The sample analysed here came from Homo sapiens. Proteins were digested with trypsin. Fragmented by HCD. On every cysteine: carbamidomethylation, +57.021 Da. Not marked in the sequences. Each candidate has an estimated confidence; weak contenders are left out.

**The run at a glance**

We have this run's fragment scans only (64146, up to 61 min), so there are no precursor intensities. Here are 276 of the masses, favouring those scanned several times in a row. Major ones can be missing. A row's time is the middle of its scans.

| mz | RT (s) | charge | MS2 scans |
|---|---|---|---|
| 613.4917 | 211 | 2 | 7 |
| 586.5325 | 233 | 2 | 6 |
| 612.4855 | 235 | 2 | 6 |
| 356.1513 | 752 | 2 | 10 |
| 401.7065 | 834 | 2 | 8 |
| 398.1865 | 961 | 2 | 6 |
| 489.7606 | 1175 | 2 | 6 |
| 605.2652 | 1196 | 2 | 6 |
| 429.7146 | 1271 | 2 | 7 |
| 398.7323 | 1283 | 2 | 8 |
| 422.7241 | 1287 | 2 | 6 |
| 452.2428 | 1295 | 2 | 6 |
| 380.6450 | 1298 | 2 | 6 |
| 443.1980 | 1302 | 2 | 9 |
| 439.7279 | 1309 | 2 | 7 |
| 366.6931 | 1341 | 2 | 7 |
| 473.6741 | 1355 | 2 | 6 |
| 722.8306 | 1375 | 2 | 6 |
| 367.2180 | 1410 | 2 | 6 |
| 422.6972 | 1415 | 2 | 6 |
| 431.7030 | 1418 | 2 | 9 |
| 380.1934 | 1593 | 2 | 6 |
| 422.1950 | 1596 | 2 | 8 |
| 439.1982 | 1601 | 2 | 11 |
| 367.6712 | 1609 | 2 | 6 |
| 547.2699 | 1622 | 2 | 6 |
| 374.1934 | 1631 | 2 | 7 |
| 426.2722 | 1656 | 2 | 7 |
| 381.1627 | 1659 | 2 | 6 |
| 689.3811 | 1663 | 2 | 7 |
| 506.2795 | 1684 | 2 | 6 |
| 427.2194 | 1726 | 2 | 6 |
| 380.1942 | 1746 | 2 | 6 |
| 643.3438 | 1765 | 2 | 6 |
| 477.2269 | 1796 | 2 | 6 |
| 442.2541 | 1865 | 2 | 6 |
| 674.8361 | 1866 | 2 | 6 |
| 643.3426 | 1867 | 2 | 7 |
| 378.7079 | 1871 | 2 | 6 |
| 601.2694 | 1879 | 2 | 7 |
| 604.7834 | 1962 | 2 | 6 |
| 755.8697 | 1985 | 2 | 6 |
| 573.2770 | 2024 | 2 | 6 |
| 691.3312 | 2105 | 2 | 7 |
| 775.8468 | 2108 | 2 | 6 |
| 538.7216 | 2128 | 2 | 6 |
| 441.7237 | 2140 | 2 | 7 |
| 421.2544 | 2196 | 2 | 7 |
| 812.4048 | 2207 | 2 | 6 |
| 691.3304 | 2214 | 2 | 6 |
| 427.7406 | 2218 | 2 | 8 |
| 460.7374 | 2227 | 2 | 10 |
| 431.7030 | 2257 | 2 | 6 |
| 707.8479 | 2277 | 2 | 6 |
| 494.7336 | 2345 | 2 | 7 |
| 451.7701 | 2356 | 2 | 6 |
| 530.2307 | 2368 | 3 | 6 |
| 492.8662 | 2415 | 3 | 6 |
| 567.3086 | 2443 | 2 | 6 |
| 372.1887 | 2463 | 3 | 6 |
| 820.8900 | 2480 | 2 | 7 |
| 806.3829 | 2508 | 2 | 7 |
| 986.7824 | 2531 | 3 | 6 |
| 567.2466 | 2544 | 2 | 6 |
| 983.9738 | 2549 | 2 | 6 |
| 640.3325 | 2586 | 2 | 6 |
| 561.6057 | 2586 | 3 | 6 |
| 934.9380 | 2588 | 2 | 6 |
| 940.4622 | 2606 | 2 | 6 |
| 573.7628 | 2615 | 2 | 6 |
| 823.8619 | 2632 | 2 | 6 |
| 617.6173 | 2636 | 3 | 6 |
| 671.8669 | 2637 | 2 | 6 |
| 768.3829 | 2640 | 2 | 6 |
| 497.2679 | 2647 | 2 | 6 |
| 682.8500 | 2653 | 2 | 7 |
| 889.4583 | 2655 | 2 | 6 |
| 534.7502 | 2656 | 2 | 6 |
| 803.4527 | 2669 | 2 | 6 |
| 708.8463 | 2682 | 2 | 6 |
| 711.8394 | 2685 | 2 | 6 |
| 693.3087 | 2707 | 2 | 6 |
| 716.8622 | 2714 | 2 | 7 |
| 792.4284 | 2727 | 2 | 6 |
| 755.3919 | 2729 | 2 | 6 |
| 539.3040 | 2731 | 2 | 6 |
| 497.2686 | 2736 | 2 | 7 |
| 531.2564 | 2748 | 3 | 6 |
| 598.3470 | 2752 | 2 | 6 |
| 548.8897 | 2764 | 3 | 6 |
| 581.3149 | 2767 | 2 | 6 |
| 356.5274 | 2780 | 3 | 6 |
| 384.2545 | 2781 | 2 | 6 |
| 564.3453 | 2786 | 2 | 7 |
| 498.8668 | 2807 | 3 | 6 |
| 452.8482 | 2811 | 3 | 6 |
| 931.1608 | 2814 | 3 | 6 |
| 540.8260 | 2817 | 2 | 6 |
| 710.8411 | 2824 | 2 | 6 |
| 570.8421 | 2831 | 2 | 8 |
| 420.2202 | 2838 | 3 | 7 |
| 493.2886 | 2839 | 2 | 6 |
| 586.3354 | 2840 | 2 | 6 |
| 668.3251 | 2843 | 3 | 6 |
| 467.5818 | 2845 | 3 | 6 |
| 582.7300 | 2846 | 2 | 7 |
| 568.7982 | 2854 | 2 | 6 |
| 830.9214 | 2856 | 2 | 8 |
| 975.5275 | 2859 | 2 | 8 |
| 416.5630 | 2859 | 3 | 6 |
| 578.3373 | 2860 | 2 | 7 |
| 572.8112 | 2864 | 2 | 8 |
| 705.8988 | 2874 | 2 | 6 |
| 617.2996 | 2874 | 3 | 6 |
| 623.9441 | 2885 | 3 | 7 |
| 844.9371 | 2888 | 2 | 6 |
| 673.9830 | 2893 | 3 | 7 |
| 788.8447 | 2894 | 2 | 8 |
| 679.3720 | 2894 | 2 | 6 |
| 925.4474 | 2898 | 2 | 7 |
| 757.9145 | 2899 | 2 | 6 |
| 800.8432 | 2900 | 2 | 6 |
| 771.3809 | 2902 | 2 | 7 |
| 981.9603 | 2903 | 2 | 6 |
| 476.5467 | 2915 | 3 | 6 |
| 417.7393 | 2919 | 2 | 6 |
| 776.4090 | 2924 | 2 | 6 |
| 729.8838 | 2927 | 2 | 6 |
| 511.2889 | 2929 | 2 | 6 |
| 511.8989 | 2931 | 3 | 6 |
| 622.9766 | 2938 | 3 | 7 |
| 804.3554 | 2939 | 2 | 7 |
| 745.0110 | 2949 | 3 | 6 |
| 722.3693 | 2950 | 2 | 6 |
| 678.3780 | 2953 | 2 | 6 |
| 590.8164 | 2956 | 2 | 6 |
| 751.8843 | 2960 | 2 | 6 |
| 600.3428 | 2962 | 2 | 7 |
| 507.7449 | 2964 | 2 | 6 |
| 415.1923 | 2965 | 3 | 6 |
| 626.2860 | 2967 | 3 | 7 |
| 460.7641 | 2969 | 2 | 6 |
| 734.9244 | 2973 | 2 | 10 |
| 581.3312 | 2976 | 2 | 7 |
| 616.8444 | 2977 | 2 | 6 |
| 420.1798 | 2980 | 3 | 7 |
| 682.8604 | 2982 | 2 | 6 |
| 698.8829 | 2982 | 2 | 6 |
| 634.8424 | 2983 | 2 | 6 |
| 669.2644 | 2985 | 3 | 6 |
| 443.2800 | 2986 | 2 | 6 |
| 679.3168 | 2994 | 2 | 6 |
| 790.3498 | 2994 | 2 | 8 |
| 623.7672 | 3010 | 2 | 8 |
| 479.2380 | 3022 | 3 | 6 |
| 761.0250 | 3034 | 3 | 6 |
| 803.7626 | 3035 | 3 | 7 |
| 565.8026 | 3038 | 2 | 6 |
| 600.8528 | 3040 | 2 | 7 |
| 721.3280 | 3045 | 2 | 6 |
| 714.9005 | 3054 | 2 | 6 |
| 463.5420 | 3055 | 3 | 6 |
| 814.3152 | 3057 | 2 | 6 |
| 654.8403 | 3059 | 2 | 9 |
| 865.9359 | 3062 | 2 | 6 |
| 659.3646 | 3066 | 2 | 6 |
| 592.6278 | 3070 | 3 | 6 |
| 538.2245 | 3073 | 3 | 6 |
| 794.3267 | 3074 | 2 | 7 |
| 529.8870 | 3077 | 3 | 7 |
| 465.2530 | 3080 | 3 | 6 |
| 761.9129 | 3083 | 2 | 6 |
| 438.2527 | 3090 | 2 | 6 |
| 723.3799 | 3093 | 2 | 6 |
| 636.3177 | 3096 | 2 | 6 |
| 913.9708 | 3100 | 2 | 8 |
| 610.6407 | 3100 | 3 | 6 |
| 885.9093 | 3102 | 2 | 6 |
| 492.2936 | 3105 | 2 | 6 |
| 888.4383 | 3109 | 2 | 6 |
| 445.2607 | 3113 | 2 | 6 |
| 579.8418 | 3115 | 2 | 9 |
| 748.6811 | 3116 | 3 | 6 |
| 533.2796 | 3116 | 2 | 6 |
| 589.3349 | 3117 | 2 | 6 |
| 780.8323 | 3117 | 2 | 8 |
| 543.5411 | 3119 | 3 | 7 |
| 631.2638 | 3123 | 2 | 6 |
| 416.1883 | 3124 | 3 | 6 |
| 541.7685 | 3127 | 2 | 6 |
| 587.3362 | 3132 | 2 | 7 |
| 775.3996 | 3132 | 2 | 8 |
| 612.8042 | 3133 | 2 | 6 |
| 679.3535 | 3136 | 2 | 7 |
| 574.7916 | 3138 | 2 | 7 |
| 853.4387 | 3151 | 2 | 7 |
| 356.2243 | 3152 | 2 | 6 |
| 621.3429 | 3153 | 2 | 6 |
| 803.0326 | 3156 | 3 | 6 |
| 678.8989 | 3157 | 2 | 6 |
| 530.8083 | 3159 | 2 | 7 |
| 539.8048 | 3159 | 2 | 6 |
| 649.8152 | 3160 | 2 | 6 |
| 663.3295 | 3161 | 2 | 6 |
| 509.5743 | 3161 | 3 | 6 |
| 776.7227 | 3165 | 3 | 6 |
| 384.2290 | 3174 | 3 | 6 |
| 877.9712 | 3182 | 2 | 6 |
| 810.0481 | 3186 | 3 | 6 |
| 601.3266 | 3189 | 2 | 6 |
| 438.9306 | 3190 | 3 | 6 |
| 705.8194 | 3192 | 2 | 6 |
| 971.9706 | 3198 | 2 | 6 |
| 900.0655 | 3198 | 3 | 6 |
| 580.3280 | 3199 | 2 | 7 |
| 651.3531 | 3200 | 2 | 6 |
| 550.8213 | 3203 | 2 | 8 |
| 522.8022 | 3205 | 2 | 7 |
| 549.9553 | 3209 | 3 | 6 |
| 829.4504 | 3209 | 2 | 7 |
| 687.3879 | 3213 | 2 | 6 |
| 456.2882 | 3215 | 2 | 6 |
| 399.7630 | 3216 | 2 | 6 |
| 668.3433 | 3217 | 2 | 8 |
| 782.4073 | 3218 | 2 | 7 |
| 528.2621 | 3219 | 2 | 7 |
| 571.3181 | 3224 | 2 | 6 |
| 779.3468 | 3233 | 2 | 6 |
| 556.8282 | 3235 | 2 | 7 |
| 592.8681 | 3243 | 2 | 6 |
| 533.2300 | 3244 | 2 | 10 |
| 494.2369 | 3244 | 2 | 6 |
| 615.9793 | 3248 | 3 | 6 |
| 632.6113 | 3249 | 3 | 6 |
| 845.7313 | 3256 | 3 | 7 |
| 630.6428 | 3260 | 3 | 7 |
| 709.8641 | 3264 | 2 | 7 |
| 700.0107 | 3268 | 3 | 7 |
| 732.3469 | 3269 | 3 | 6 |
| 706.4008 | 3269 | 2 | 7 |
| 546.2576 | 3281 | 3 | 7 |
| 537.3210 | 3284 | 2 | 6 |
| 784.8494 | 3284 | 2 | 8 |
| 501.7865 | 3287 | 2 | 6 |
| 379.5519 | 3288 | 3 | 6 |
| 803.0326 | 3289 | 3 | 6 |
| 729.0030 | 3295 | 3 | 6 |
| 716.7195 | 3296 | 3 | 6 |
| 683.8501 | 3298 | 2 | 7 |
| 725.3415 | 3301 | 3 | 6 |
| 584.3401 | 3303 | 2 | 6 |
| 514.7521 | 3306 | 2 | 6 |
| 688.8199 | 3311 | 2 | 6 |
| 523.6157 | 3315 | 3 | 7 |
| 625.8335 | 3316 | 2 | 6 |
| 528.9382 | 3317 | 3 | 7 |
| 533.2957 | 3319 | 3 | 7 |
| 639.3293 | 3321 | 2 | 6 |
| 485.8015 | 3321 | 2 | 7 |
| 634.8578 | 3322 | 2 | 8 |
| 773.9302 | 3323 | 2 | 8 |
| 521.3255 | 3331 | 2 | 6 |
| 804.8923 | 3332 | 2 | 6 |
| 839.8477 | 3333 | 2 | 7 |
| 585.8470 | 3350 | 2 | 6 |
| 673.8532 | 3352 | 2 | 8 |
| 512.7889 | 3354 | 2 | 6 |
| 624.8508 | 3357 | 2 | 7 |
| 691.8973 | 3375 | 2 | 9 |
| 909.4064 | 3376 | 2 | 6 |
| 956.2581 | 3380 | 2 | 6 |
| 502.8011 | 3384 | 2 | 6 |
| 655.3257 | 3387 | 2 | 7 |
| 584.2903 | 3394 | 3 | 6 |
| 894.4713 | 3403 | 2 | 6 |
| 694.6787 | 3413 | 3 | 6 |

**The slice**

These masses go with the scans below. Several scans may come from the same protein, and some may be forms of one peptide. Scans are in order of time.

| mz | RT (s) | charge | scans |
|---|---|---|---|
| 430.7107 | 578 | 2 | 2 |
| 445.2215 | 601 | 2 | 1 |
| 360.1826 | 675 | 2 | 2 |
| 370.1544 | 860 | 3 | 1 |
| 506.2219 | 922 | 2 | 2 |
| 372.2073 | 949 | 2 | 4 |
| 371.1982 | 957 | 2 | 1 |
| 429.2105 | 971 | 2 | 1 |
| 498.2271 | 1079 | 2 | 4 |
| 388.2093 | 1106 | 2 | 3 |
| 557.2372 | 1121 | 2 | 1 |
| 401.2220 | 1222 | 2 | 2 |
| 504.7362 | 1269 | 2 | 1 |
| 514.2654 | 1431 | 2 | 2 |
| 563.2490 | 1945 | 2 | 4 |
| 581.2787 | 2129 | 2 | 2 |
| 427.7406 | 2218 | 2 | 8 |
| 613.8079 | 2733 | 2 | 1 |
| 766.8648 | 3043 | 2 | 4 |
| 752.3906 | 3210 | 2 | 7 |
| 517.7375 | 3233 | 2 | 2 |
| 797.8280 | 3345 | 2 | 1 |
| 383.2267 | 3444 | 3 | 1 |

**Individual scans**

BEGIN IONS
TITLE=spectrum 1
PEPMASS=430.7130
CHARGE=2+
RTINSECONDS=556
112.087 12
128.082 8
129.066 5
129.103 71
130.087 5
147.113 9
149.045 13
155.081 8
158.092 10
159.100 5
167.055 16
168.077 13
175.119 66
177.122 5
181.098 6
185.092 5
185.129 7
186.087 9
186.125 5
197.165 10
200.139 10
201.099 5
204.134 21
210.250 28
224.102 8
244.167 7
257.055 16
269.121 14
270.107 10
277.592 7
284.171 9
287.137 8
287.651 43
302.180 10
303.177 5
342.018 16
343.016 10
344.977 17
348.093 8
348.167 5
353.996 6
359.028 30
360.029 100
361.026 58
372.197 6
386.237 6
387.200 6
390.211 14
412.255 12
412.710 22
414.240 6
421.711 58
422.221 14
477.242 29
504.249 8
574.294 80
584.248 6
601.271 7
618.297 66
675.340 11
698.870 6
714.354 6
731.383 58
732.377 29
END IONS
Assigned peaks:
- y1 +R, 175.119
- y2 +Q, 303.177
- y3 +S, 390.211
- y4 +S, 477.242
- y5 +P, 574.294
- y5^2, 287.651
- y6 +T, 675.340
- y7 +G, 732.377
- b2 +QG, 186.087
- b3 +T, 287.137
- y3-H2O, 372.197
- y7-H2O, 714.354
- b2-H2O, 168.077
- b3-H2O, 269.121
- b3-NH3, 270.107
- a2, 158.092
- prec-H2O^2, 421.711
- immonium R-NH3, 112.087
What it could be: {"QGTPSSQR": "probable"}
Protein: RNA-binding protein 7 (RBM7, Q9Y580)

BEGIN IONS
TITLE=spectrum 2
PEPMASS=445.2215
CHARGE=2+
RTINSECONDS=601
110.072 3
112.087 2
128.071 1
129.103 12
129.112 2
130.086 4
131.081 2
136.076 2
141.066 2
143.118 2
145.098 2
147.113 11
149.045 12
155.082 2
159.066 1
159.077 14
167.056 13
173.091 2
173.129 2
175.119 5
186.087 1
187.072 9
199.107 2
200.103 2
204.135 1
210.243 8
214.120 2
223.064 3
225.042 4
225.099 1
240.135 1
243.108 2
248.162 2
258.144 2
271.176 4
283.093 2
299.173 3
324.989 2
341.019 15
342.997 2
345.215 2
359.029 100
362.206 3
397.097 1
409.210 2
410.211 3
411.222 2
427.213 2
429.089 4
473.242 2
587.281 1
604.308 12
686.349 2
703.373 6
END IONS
Assigned peaks:
- y1 +K, 147.113
- y2 +T, 248.162
- y3 +N, 362.206
- y5 +NQ, 604.308
- y6 +V, 703.373
- b2 +DA, 187.072
- y1-H2O, 129.103
- y1-NH3, 130.086
- y4-NH3, 473.242
- y5-NH3, 587.281
- y6-NH3, 686.349
- a2, 159.077
- a3, 258.144
What it could be: {"DAVNQNTK": "confident"}
Protein: Eukaryotic elongation factor 2 kinase (EEF2K, O00418)

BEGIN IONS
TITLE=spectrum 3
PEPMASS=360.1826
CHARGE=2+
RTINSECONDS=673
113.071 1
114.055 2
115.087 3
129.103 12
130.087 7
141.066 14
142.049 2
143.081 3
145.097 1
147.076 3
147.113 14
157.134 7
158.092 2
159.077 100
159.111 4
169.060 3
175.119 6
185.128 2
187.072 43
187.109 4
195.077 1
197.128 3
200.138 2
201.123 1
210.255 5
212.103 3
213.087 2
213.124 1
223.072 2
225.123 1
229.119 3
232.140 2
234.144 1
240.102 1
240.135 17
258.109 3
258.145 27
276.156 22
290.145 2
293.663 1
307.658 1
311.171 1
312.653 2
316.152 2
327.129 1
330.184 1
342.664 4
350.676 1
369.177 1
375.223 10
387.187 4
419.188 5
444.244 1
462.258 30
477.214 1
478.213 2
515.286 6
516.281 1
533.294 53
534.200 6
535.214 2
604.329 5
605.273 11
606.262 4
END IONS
Assigned peaks:
- y1 +K, 147.113
- y2 +E, 276.156
- y3 +V, 375.223
- y4 +S, 462.258
- y5 +A, 533.294
- y6 +A, 604.329
- b2 +DA, 187.072
- b3 +A, 258.109
- y1-H2O, 129.103
- y1-NH3, 130.087
- y2-H2O, 258.145
- y4-H2O, 444.244
- y5-H2O, 515.286
- y6-H2O^2, 293.663
- b2-H2O, 169.060
- b4-H2O, 327.129
- a2, 159.077
- AA-CO internal, 115.087
- AA internal, 143.081
- SV-CO internal, 159.111
- SV internal, 187.109
- VE-CO internal, 201.123
- VE internal, 229.119
- SVE internal, 316.152
- ASVE internal, 387.187
What it could be: {"DAASVEK": "confident"}
Protein: Heterogeneous nuclear ribonucleoprotein A/B (HNRNPAB, Q99729)

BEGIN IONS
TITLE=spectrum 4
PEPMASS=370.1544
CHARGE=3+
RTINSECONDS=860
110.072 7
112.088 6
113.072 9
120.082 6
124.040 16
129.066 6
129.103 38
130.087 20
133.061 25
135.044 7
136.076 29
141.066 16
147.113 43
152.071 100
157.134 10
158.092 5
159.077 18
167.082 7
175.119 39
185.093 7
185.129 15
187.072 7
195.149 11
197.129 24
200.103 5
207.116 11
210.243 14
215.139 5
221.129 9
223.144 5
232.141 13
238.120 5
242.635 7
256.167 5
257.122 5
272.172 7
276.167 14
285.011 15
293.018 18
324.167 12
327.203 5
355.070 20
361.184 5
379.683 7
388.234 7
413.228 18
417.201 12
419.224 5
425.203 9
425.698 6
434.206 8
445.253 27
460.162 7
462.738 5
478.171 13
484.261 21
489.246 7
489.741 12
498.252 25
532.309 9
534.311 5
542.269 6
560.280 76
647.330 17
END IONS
Assigned peaks:
- y1 +R, 175.119
- y2 +T, 276.167
- y3 +H, 413.228
- y3^2, 207.116
- y4 +A, 484.261
- y4^2, 242.635
- y5 +Y, 647.330
- y5^2, 324.167
- y7^2 +GE, 417.201
- y1-NH3, 158.092
- y6-H2O^2, 379.683
- immonium H, 110.072
- immonium R-NH3, 112.088
- immonium Y, 136.076
What it could be: {"DCGEYAHTR": "confident"}
Protein: Small ribosomal subunit protein uS2m (MRPS2, Q9Y399)

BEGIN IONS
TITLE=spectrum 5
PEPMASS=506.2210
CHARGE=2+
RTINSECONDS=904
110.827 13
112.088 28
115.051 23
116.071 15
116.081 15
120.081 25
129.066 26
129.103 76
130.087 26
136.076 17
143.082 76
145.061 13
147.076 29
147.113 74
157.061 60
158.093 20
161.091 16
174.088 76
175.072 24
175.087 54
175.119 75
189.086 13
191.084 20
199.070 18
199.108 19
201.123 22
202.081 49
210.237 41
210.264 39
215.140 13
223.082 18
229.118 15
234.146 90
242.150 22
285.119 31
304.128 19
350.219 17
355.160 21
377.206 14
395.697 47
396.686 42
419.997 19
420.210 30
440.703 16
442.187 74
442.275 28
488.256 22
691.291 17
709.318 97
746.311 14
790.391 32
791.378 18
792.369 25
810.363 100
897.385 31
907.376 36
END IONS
Assigned peaks:
- y1 +K, 147.113
- y2 +S, 234.146
- y4 +GE, 420.210
- y6 +W[Oxidation]S, 709.318
- y6^2, 355.160
- y7 +T, 810.363
- y8 +S, 897.385
- b2 +NS, 202.081
- y1-H2O, 129.103
- y1-NH3, 130.087
- y7-H2O^2, 396.686
- b3-H2O, 285.119
- a2, 174.088
What it could be: {"NSTW[Oxidation]SGESK": "likely"}
Protein: Nucleolin (NCL, P19338), if the peptide is right

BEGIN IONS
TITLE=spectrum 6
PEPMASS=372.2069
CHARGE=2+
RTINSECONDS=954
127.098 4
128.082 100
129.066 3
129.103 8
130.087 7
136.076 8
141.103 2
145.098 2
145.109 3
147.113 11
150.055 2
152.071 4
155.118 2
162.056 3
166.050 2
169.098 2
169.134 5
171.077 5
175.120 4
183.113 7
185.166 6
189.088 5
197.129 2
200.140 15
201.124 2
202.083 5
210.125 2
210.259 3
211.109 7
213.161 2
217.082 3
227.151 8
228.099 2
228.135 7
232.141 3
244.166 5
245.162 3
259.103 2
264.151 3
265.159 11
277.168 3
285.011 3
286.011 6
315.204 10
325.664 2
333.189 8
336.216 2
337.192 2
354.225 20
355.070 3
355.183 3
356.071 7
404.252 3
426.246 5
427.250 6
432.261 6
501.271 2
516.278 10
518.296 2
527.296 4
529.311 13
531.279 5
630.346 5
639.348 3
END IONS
Assigned peaks:
- y1 +K, 147.113
- y3 +PA, 315.204
- y5 +SN, 516.278
- b2 +NL, 228.135
- y1-H2O, 129.103
- y1-NH3, 130.087
- y2-NH3, 201.124
- b2-H2O, 210.125
- b2-NH3, 211.109
- a2, 200.140
What it could be: {"NLSNPAK": "probable"}
Protein: U4/U6 small nuclear ribonucleoprotein Prp3 (PRPF3, O43395)

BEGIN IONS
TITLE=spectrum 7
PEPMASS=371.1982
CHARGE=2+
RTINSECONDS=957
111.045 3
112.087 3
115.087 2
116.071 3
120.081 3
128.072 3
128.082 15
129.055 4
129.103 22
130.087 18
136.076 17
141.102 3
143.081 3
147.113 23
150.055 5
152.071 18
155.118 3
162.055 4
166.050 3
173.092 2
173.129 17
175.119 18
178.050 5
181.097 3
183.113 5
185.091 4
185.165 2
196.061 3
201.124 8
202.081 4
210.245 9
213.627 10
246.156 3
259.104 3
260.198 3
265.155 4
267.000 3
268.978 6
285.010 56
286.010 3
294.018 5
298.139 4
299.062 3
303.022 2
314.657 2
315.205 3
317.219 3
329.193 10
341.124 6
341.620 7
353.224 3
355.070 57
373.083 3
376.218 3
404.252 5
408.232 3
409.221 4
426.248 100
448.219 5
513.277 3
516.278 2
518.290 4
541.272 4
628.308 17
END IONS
Assigned peaks:
- y1 +R, 175.119
- y3 +PG, 329.193
- y4 +P, 426.248
- y4^2, 213.627
- y5 +D, 541.272
- y6 +S, 628.308
- y6^2, 314.657
- b2 +LS, 201.124
- y4-NH3, 409.221
- b2-H2O, 183.113
- b3-H2O, 298.139
- a2, 173.129
- immonium R-NH3, 112.087
What it could be: {"LSDPPGR": "confident"}
Protein: 7SK snRNA methylphosphate capping enzyme (MEPCE, Q7L2J0)

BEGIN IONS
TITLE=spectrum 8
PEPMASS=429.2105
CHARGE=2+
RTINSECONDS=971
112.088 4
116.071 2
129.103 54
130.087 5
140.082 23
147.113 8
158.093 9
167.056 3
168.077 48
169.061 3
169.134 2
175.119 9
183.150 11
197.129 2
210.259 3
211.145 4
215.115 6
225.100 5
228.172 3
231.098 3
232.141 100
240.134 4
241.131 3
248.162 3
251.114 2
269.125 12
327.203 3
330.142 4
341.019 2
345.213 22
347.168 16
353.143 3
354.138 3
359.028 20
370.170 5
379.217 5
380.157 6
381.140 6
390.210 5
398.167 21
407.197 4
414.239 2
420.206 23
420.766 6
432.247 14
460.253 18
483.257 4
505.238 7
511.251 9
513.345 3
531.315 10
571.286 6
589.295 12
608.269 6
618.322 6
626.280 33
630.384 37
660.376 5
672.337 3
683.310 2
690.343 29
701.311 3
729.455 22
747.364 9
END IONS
Assigned peaks: none made
What it could be: unassigned

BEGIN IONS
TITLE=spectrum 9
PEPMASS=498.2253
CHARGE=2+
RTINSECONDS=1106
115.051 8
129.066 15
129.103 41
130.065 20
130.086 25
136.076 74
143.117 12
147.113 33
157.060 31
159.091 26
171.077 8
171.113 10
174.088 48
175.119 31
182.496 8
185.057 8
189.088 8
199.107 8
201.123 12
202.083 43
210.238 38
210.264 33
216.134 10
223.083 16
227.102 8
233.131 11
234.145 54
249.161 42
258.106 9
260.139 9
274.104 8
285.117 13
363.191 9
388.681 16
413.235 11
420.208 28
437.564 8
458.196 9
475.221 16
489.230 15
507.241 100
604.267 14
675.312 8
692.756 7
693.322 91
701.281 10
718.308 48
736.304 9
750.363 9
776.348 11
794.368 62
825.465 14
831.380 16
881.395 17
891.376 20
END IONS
Assigned peaks:
- y1 +K, 147.113
- y2 +S, 234.145
- y3 +E, 363.191
- y4 +G, 420.208
- y5 +S, 507.241
- y6 +W, 693.322
- y7 +T, 794.368
- y8 +S, 881.395
- b2 +NS, 202.083
- y1-H2O, 129.103
- y1-NH3, 130.086
- y2-H2O, 216.134
- y5-H2O, 489.230
- y6-H2O, 675.312
- y7-H2O^2, 388.681
- b2-NH3, 185.057
- b3-H2O, 285.117
- a2, 174.088
- ST-H2O internal, 171.077
- ST internal, 189.088
- SGE internal, 274.104
- immonium W, 159.091
What it could be: {"NSTWSGESK": "confident"}
Protein: Nucleolin (NCL, P19338)

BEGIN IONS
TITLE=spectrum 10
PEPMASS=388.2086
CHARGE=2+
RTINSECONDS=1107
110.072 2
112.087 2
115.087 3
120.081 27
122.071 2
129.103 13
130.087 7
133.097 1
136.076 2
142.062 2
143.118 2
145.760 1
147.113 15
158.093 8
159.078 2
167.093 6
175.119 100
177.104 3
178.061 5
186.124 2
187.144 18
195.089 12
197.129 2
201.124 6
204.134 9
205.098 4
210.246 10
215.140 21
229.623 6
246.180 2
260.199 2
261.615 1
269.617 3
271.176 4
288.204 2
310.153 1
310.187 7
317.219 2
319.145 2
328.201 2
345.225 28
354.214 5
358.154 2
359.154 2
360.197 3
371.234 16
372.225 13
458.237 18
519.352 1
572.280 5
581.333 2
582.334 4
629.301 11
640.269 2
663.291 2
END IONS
Assigned peaks:
- y1 +K, 147.113
- y2 +G, 204.134
- y3 +I, 317.219
- y5 +YT, 581.333
- b2 +GH, 195.089
- b3 +Y, 358.154
- b5 +TI, 572.280
- b6 +G, 629.301
- y1-H2O, 129.103
- y1-NH3, 130.087
- y2-H2O, 186.124
- y4-NH3^2, 201.124
- a2, 167.093
- immonium H, 110.072
- immonium Y, 136.076
What it could be: {"GHYTIGK": "confident"}
Protein: Tubulin alpha-1B chain (TUBA1B, P68363) (or a close relative)

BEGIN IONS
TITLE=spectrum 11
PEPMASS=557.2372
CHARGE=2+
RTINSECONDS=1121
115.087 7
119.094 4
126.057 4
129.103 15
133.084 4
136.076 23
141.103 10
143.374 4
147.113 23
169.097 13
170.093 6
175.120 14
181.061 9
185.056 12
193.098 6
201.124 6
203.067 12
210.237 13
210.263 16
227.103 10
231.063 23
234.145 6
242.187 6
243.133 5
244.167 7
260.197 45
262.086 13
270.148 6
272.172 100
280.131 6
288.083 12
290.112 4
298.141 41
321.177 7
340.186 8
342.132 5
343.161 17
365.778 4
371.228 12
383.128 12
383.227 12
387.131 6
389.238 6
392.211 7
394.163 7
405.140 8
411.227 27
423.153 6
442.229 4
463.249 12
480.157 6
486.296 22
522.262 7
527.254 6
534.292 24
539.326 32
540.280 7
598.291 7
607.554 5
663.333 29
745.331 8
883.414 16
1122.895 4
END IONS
Assigned peaks:
- y1 +K, 147.113
- y2 +S, 234.145
- y3 +S, 321.177
- y4 +A, 392.211
- y5 +A, 463.249
- y6 +A, 534.292
- y7 +E, 663.333
- y9 +GY, 883.414
- b2 +DD, 231.063
- b3 +G, 288.083
- y1-H2O, 129.103
- a2, 203.067
- EAAA internal, 343.161
- immonium Y, 136.076
What it could be: {"DDGYEAAASSK": "confident"}
Protein: U4/U6.U5 tri-snRNP-associated protein 1 (SART1, O43290)

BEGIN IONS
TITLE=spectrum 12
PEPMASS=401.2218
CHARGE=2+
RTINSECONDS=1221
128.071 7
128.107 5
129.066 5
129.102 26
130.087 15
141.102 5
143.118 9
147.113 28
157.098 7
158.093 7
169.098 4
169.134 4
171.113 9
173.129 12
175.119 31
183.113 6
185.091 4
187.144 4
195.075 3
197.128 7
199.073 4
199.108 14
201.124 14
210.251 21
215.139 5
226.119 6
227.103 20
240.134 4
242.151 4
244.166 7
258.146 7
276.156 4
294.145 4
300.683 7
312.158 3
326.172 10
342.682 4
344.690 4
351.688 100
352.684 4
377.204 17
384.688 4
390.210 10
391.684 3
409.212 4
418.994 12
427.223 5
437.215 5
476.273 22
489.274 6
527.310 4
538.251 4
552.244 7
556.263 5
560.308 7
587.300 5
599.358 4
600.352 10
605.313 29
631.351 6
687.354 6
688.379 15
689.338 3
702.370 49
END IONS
Assigned peaks:
- y1 +K, 147.113
- y2 +E, 276.156
- y3 +T, 377.204
- y4 +V, 476.273
- y5 +E, 605.313
- y6 +P, 702.370
- y6^2, 351.688
- b2 +VP, 197.128
- b3 +E, 326.172
- y1-H2O, 129.102
- y1-NH3, 130.087
- y2-H2O, 258.146
- y5-H2O, 587.300
- y6-H2O^2, 342.682
- a2, 169.134
- VT-CO internal, 173.129
- VT-H2O internal, 183.113
- PE-CO internal, 199.108
- VT internal, 201.124
- PE internal, 227.103
- PEVT internal, 427.223
- PEVTE internal, 556.263
What it could be: {"VPEVTEK": "confident"}
Protein: Protein cholesin (CHLSN, Q9BRJ6)

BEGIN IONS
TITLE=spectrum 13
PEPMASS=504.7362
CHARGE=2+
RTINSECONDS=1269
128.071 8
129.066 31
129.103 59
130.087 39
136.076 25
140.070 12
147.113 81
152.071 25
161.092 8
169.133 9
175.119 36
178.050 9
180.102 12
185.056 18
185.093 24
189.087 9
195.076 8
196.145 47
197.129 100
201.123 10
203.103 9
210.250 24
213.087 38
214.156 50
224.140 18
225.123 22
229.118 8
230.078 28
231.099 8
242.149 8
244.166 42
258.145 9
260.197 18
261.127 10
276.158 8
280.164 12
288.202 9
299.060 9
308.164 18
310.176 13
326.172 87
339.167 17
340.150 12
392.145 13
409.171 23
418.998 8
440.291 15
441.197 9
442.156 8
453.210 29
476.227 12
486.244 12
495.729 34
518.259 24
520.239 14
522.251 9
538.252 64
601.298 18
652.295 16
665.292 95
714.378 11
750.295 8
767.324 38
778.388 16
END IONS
Assigned peaks: none made
What it could be: unknown

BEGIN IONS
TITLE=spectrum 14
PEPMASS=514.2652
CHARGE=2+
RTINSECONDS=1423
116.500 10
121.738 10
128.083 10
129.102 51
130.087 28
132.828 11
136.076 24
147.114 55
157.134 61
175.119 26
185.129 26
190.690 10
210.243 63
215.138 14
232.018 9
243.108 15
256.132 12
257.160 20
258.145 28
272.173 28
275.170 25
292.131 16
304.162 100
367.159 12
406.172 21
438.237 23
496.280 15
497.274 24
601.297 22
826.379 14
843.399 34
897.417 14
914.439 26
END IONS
Assigned peaks:
- y1 +K, 147.114
- y2 +Q, 275.170
- y3 +Y, 438.237
- y4 +Y, 601.297
- y6 +NQ, 843.399
- y7 +A, 914.439
- b2 +LA, 185.129
- y1-H2O, 129.102
- y1-NH3, 130.087
- y2-H2O, 257.160
- y2-NH3, 258.145
- y6-NH3, 826.379
- y7-NH3, 897.417
- a2, 157.134
- NQ internal, 243.108
- QY internal, 292.131
- NQY internal, 406.172
- immonium Y, 136.076
What it could be: {"LANQYYQK": "confident"}
Protein: Eukaryotic elongation factor 2 kinase (EEF2K, O00418)

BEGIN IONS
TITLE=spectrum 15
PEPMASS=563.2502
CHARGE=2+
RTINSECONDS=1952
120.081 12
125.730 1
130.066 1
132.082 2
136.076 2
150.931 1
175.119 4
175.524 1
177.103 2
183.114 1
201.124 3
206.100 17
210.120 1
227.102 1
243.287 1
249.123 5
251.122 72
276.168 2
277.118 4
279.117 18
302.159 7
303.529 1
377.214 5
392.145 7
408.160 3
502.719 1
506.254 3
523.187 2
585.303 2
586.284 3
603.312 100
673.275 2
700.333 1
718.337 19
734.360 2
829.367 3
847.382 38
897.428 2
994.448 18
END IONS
Assigned peaks:
- y1 +R, 175.119
- y2 +T, 276.168
- y3 +T, 377.214
- y4 +E, 506.254
- y5 +P, 603.312
- y5^2, 302.159
- y6 +D, 718.337
- y7 +E, 847.382
- y8 +F, 994.448
- b2 +MF, 279.117
- b3 +E, 408.160
- b4 +D, 523.187
- y5-H2O, 585.303
- y5-NH3, 586.284
- y6-H2O, 700.333
- y7-H2O, 829.367
- a2, 251.122
- PE internal, 227.102
- FE-CO internal, 249.123
- FE internal, 277.118
- FED internal, 392.145
- immonium F, 120.081
What it could be: {"MFEDPETTR": "confident"}
Protein: Eukaryotic translation initiation factor 3 subunit E (EIF3E, P60228)

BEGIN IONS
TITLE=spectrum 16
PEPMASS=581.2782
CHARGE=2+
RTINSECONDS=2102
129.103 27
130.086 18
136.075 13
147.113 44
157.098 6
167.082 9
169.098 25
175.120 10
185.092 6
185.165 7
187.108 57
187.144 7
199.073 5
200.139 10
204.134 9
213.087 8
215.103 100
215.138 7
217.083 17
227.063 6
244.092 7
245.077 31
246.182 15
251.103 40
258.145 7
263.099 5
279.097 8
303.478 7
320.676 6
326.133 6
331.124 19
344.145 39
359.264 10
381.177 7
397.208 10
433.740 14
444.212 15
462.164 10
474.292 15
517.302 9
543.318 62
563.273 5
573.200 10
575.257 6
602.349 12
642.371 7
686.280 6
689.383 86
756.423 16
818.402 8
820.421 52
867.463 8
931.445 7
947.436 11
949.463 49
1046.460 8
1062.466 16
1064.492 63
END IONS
Assigned peaks:
- y1 +K, 147.113
- y2 +V, 246.182
- y3 +I, 359.264
- y4 +D, 474.292
- y5 +Q, 602.349
- y6 +S, 689.383
- y8 +E[Dehydrated]M[Oxidation], 947.436
- y9 +D, 1062.466
- b2 +VD, 215.103
- b3 +E[Dehydrated], 326.133
- y1-H2O, 129.103
- y1-NH3, 130.086
- y7-H2O, 818.402
- a2, 187.108
- SQD internal, 331.124
What it could be: {"VDE[Dehydrated]M[Oxidation]SQDIVK": "likely", "VDEM[Oxidation]S[Dehydrated]QDIVK": "unlikely"}
Localization is not certain.
Protein: Eukaryotic translation initiation factor 3 subunit H (EIF3H, O15372)

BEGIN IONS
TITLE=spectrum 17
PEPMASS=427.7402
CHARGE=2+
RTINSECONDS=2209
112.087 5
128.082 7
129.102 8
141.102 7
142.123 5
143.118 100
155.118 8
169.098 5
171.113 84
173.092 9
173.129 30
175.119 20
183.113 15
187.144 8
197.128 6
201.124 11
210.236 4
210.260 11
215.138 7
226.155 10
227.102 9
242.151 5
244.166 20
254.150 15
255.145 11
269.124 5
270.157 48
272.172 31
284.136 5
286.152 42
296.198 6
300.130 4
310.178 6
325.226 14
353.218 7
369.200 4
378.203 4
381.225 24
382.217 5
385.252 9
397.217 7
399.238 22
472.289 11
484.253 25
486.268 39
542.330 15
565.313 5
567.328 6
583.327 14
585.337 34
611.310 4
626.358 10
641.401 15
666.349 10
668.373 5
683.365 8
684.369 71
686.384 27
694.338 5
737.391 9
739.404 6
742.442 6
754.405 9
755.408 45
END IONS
Assigned peaks:
- y2 +PK, 244.166
- y3 +H[Oxidation], 397.217
- y4 +S, 484.253
- y6 +LS, 684.369
- b2 +GI, 171.113
- b6, 611.310
- y1-H2O, 129.102
- y2-H2O, 226.155
- b4-H2O, 353.218
- a2, 143.118
What it could be: {"GILSSH[Oxidation]PK": "possible"}
Protein: OCIA domain-containing protein 1 (OCIAD1, Q9NX40), if the peptide is right

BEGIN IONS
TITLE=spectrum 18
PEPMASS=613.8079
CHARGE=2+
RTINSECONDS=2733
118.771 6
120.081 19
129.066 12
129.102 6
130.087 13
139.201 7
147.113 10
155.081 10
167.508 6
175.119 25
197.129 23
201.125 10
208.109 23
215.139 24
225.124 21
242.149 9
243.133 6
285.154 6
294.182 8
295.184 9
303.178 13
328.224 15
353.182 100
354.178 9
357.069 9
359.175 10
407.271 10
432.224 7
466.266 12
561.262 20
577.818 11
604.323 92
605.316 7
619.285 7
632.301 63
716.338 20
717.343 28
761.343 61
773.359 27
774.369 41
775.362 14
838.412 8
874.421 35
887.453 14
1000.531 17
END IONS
Assigned peaks:
- y1 +R, 175.119
- y2 +Q, 303.178
- y3 +E, 432.224
- y4 +E, 561.262
- y5 +A, 632.301
- y6 +E, 761.343
- y7 +L, 874.421
- b2 +[Gln->pyro-Glu]-QL, 225.124
- b3 +Q, 353.182
- b4 +L, 466.266
- a2, 197.129
- LE-CO internal, 215.139
- LQ internal, 242.149
- LE internal, 243.133
What it could be: {"[Gln->pyro-Glu]-QLQLEAEEQR": "confident"}
Protein: Leucine-rich repeat-containing protein 47 (LRRC47, Q8N1G4)

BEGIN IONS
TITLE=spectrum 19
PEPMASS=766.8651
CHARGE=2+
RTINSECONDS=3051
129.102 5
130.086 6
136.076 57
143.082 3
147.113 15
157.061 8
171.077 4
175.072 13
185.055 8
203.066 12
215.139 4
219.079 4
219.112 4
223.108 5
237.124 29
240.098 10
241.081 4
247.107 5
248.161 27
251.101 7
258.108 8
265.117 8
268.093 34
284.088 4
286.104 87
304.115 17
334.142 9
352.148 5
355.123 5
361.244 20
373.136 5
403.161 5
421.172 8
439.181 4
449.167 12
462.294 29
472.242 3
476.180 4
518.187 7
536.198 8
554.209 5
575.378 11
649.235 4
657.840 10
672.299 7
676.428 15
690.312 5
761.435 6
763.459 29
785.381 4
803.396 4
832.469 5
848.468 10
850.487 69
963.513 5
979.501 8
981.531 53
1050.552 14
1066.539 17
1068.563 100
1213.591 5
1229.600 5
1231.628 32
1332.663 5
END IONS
Assigned peaks:
- y1 +K, 147.113
- y2 +T, 248.161
- y3 +L, 361.244
- y4 +T, 462.294
- y5 +L, 575.378
- y6 +T, 676.428
- y7 +S, 763.459
- y8 +S, 850.487
- y10 +S[Dehydrated]M[Oxidation], 1066.539
- y11 +Y, 1229.600
- b2 +DS, 203.066
- b3 +T, 304.115
- b5 +YS[Dehydrated], 536.198
- y1-H2O, 129.102
- y1-NH3, 130.086
- y8-H2O, 832.469
- y9-H2O, 979.501
- b2-H2O, 185.055
- b3-H2O, 286.104
- b4-H2O, 449.167
- b5-H2O, 518.187
- a2, 175.072
- TL internal, 215.139
- TY-CO internal, 237.124
- TY-H2O internal, 247.107
- TY internal, 265.117
- TYS[Dehydrated] internal, 334.142
- STY internal, 352.148
- STYS[Dehydrated] internal, 421.172
- immonium Y, 136.076
What it could be: {"DSTYS[Dehydrated]M[Oxidation]SSTLTLTK": "likely", "DSTYSM[Oxidation]S[Dehydrated]STLTLTK": "unlikely"}
Localization is not certain.

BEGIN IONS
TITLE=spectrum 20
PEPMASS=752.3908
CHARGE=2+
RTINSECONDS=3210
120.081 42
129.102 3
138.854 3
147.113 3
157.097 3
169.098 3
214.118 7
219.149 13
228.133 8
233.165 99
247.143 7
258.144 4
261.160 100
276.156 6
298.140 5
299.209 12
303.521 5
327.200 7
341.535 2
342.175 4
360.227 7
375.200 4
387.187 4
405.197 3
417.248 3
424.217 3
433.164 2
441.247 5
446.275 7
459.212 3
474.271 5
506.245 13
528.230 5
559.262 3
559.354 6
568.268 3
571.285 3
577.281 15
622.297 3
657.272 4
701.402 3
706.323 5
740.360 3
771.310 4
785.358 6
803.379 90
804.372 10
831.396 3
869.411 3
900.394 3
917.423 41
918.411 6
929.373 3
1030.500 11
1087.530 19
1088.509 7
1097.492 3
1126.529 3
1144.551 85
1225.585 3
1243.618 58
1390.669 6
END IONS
Assigned peaks:
- y1 +K, 147.113
- y2 +E, 276.156
- y3 +E, 405.197
- y4 +T, 506.245
- y5 +A, 577.281
- y6 +E, 706.323
- y7 +P, 803.379
- y8 +N, 917.423
- y8^2, 459.212
- y9 +L, 1030.500
- y10 +G, 1087.530
- y11 +G, 1144.551
- y12 +V, 1243.618
- y13 +F, 1390.669
- b2 +IF, 261.160
- b3 +V, 360.227
- b4 +G, 417.248
- b5 +G, 474.271
- b7 +LN, 701.402
- y1-H2O, 129.102
- y2-H2O, 258.144
- y3-H2O, 387.187
- y7-H2O, 785.358
- y8-NH3, 900.394
- y11-H2O, 1126.529
- a2, 233.165
- a5, 446.275
- VG internal, 157.097
- VGG internal, 214.118
- FV-CO internal, 219.149
- LN internal, 228.133
- FV internal, 247.143
- PEA internal, 298.140
- VGGL internal, 327.200
- GGLN internal, 342.175
- PEATE internal, 528.230
- PEATEE internal, 657.272
- immonium F, 120.081
What it could be: {"IFVGGLNPEATEEK": "confident"}
Protein: a variant or close relative of Heterogeneous nuclear ribonucleoprotein A/B (HNRNPAB, Q99729)

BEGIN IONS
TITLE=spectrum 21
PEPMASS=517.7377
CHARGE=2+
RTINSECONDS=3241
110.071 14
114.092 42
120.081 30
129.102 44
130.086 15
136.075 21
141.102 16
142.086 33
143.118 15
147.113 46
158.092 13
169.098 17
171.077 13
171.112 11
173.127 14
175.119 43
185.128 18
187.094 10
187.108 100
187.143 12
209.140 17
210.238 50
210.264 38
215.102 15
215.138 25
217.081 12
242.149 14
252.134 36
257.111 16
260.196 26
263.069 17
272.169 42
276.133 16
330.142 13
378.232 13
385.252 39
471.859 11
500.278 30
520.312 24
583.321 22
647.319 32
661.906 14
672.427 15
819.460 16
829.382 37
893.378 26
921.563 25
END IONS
Assigned peaks:
- y1 +R, 175.119
- y2 +P, 272.169
- y3 +L, 385.252
- y4 +D, 500.278
- y7 +DMM[Oxidation], 893.378
- b1 +[Acetyl]-V, 142.086
- b2 +D, 257.111
- y1-NH3, 158.092
- y7-CH4SO, 829.382
- a1, 114.092
What it could be: {"[Acetyl]-VDMM[Oxidation]DLPR": "probable"}
Protein: Replication protein A 14 kDa subunit (RPA3, P35244)

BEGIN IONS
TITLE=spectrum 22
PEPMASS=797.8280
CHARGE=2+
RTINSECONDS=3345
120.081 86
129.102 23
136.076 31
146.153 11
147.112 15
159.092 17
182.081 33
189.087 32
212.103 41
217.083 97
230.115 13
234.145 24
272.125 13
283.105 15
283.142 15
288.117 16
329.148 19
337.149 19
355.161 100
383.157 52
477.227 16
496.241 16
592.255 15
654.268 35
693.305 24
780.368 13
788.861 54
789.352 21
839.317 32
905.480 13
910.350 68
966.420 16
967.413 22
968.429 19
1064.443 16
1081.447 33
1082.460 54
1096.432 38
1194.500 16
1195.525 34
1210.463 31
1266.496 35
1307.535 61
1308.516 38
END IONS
Assigned peaks:
- y1 +Y, 182.081
- y2 +F, 329.148
- y7, 839.317
- y8 +A, 910.350
- y9 +W, 1096.432
- y10 +N, 1210.463
- y11 +P, 1307.535
- b2 +SE, 217.083
- b3 +A, 288.117
- b12, 1266.496
- b9-H2O, 967.413
- a2, 189.087
- PN internal, 212.103
- TQ internal, 230.115
- immonium F, 120.081
- immonium Y, 136.076
- immonium W, 159.092
What it could be: {"SEAPNWATQDSGFY with a sodium ion in place of a proton (+21.982 Da) (unlocalised)": "probable"}
Protein: Eukaryotic translation initiation factor 3 subunit E (EIF3E, P60228)

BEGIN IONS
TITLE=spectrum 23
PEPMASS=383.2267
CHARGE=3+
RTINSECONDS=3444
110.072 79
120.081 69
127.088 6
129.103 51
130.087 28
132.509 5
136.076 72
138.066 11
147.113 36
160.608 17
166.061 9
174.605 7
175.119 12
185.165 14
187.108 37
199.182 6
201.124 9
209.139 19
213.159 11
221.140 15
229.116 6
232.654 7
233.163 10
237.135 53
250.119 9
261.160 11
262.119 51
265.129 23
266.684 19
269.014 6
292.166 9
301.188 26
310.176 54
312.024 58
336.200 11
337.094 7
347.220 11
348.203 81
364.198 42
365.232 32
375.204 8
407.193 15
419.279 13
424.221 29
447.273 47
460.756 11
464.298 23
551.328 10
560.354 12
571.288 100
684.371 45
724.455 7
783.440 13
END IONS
Assigned peaks:
- y1 +K, 147.113
- y2 +Y, 310.176
- y3 +N, 424.221
- y4 +F, 571.288
- y5 +I, 684.371
- y6 +V, 783.440
- y7^2 +H, 460.756
- b3 +KVH, 365.232
- b4 +V, 464.298
- b4^2, 232.654
- b6 +IF, 724.455
- y1-H2O, 129.103
- y1-NH3, 130.087
- y2-H2O, 292.166
- y3-NH3, 407.193
- b3-H2O, 347.220
- b3-NH3, 348.203
- b3-NH3^2, 174.605
- b4-NH3, 447.273
- b5-NH3, 560.354
- VI-CO internal, 185.165
- VH-CO internal, 209.139
- VI internal, 213.159
- IF-CO internal, 233.163
- VH internal, 237.135
- IF internal, 261.160
- FN internal, 262.119
- IFN internal, 375.204
- immonium H, 110.072
- immonium F, 120.081
- immonium Y, 136.076
What it could be: {"KVHVIFNYK": "confident"}
Protein: Calreticulin (CALR, P27797)

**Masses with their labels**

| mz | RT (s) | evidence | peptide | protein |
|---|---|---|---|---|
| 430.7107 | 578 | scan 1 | QGTPSSQR | RBM7 |
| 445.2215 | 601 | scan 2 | DAVNQNTK | EEF2K |
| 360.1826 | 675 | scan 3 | DAASVEK | HNRNPAB |
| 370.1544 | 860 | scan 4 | DCGEYAHTR | MRPS2 |
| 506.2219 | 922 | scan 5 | NSTW[Oxidation]SGESK (uncertain) | NCL, if the peptide is right |
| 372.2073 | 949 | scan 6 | NLSNPAK | PRPF3 |
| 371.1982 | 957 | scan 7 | LSDPPGR | MEPCE |
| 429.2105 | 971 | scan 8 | no label | - |
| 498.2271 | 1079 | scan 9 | NSTWSGESK | NCL |
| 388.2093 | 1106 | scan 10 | GHYTIGK | TUBA1B (or a close relative) |
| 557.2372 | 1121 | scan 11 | DDGYEAAASSK | SART1 |
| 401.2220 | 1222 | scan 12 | VPEVTEK | CHLSN |
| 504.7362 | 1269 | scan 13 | no label | - |
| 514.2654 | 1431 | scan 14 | LANQYYQK | EEF2K |
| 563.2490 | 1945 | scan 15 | MFEDPETTR | EIF3E |
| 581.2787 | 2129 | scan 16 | VDE[Dehydrated]M[Oxidation]SQDIVK (site uncertain) | EIF3H |
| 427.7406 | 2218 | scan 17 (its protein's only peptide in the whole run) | GILSSH[Oxidation]PK (only a guess) | OCIAD1, if the peptide is right (rests on one peptide) |
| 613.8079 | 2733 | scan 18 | [Gln->pyro-Glu]-QLQLEAEEQR | LRRC47 |
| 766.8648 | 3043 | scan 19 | DSTYS[Dehydrated]M[Oxidation]SSTLTLTK (site uncertain) | - |
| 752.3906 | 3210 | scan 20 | IFVGGLNPEATEEK | a variant or close relative of HNRNPAB |
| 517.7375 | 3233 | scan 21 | [Acetyl]-VDMM[Oxidation]DLPR | RPA3 |
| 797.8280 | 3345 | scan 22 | SEAPNWATQDSGFY, carrying a sodium ion in place of a proton (+21.982 Da) at an undetermined site | EIF3E |
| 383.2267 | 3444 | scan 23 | KVHVIFNYK | CALR |

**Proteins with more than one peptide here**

- Scans 2 and 14: 2 peptides of Eukaryotic elongation factor 2 kinase (EEF2K, O00418). These scans cover residues 334-341 and 708-715 of its 725 residues.
- Scans 3 and 20: 2 peptides of Heterogeneous nuclear ribonucleoprotein A/B (HNRNPAB, Q99729) or of its close relatives.
- Scans 15 and 22: 2 peptides of Eukaryotic translation initiation factor 3 subunit E (EIF3E, P60228). These scans cover residues 94-102 and 432-445 of its 445 residues.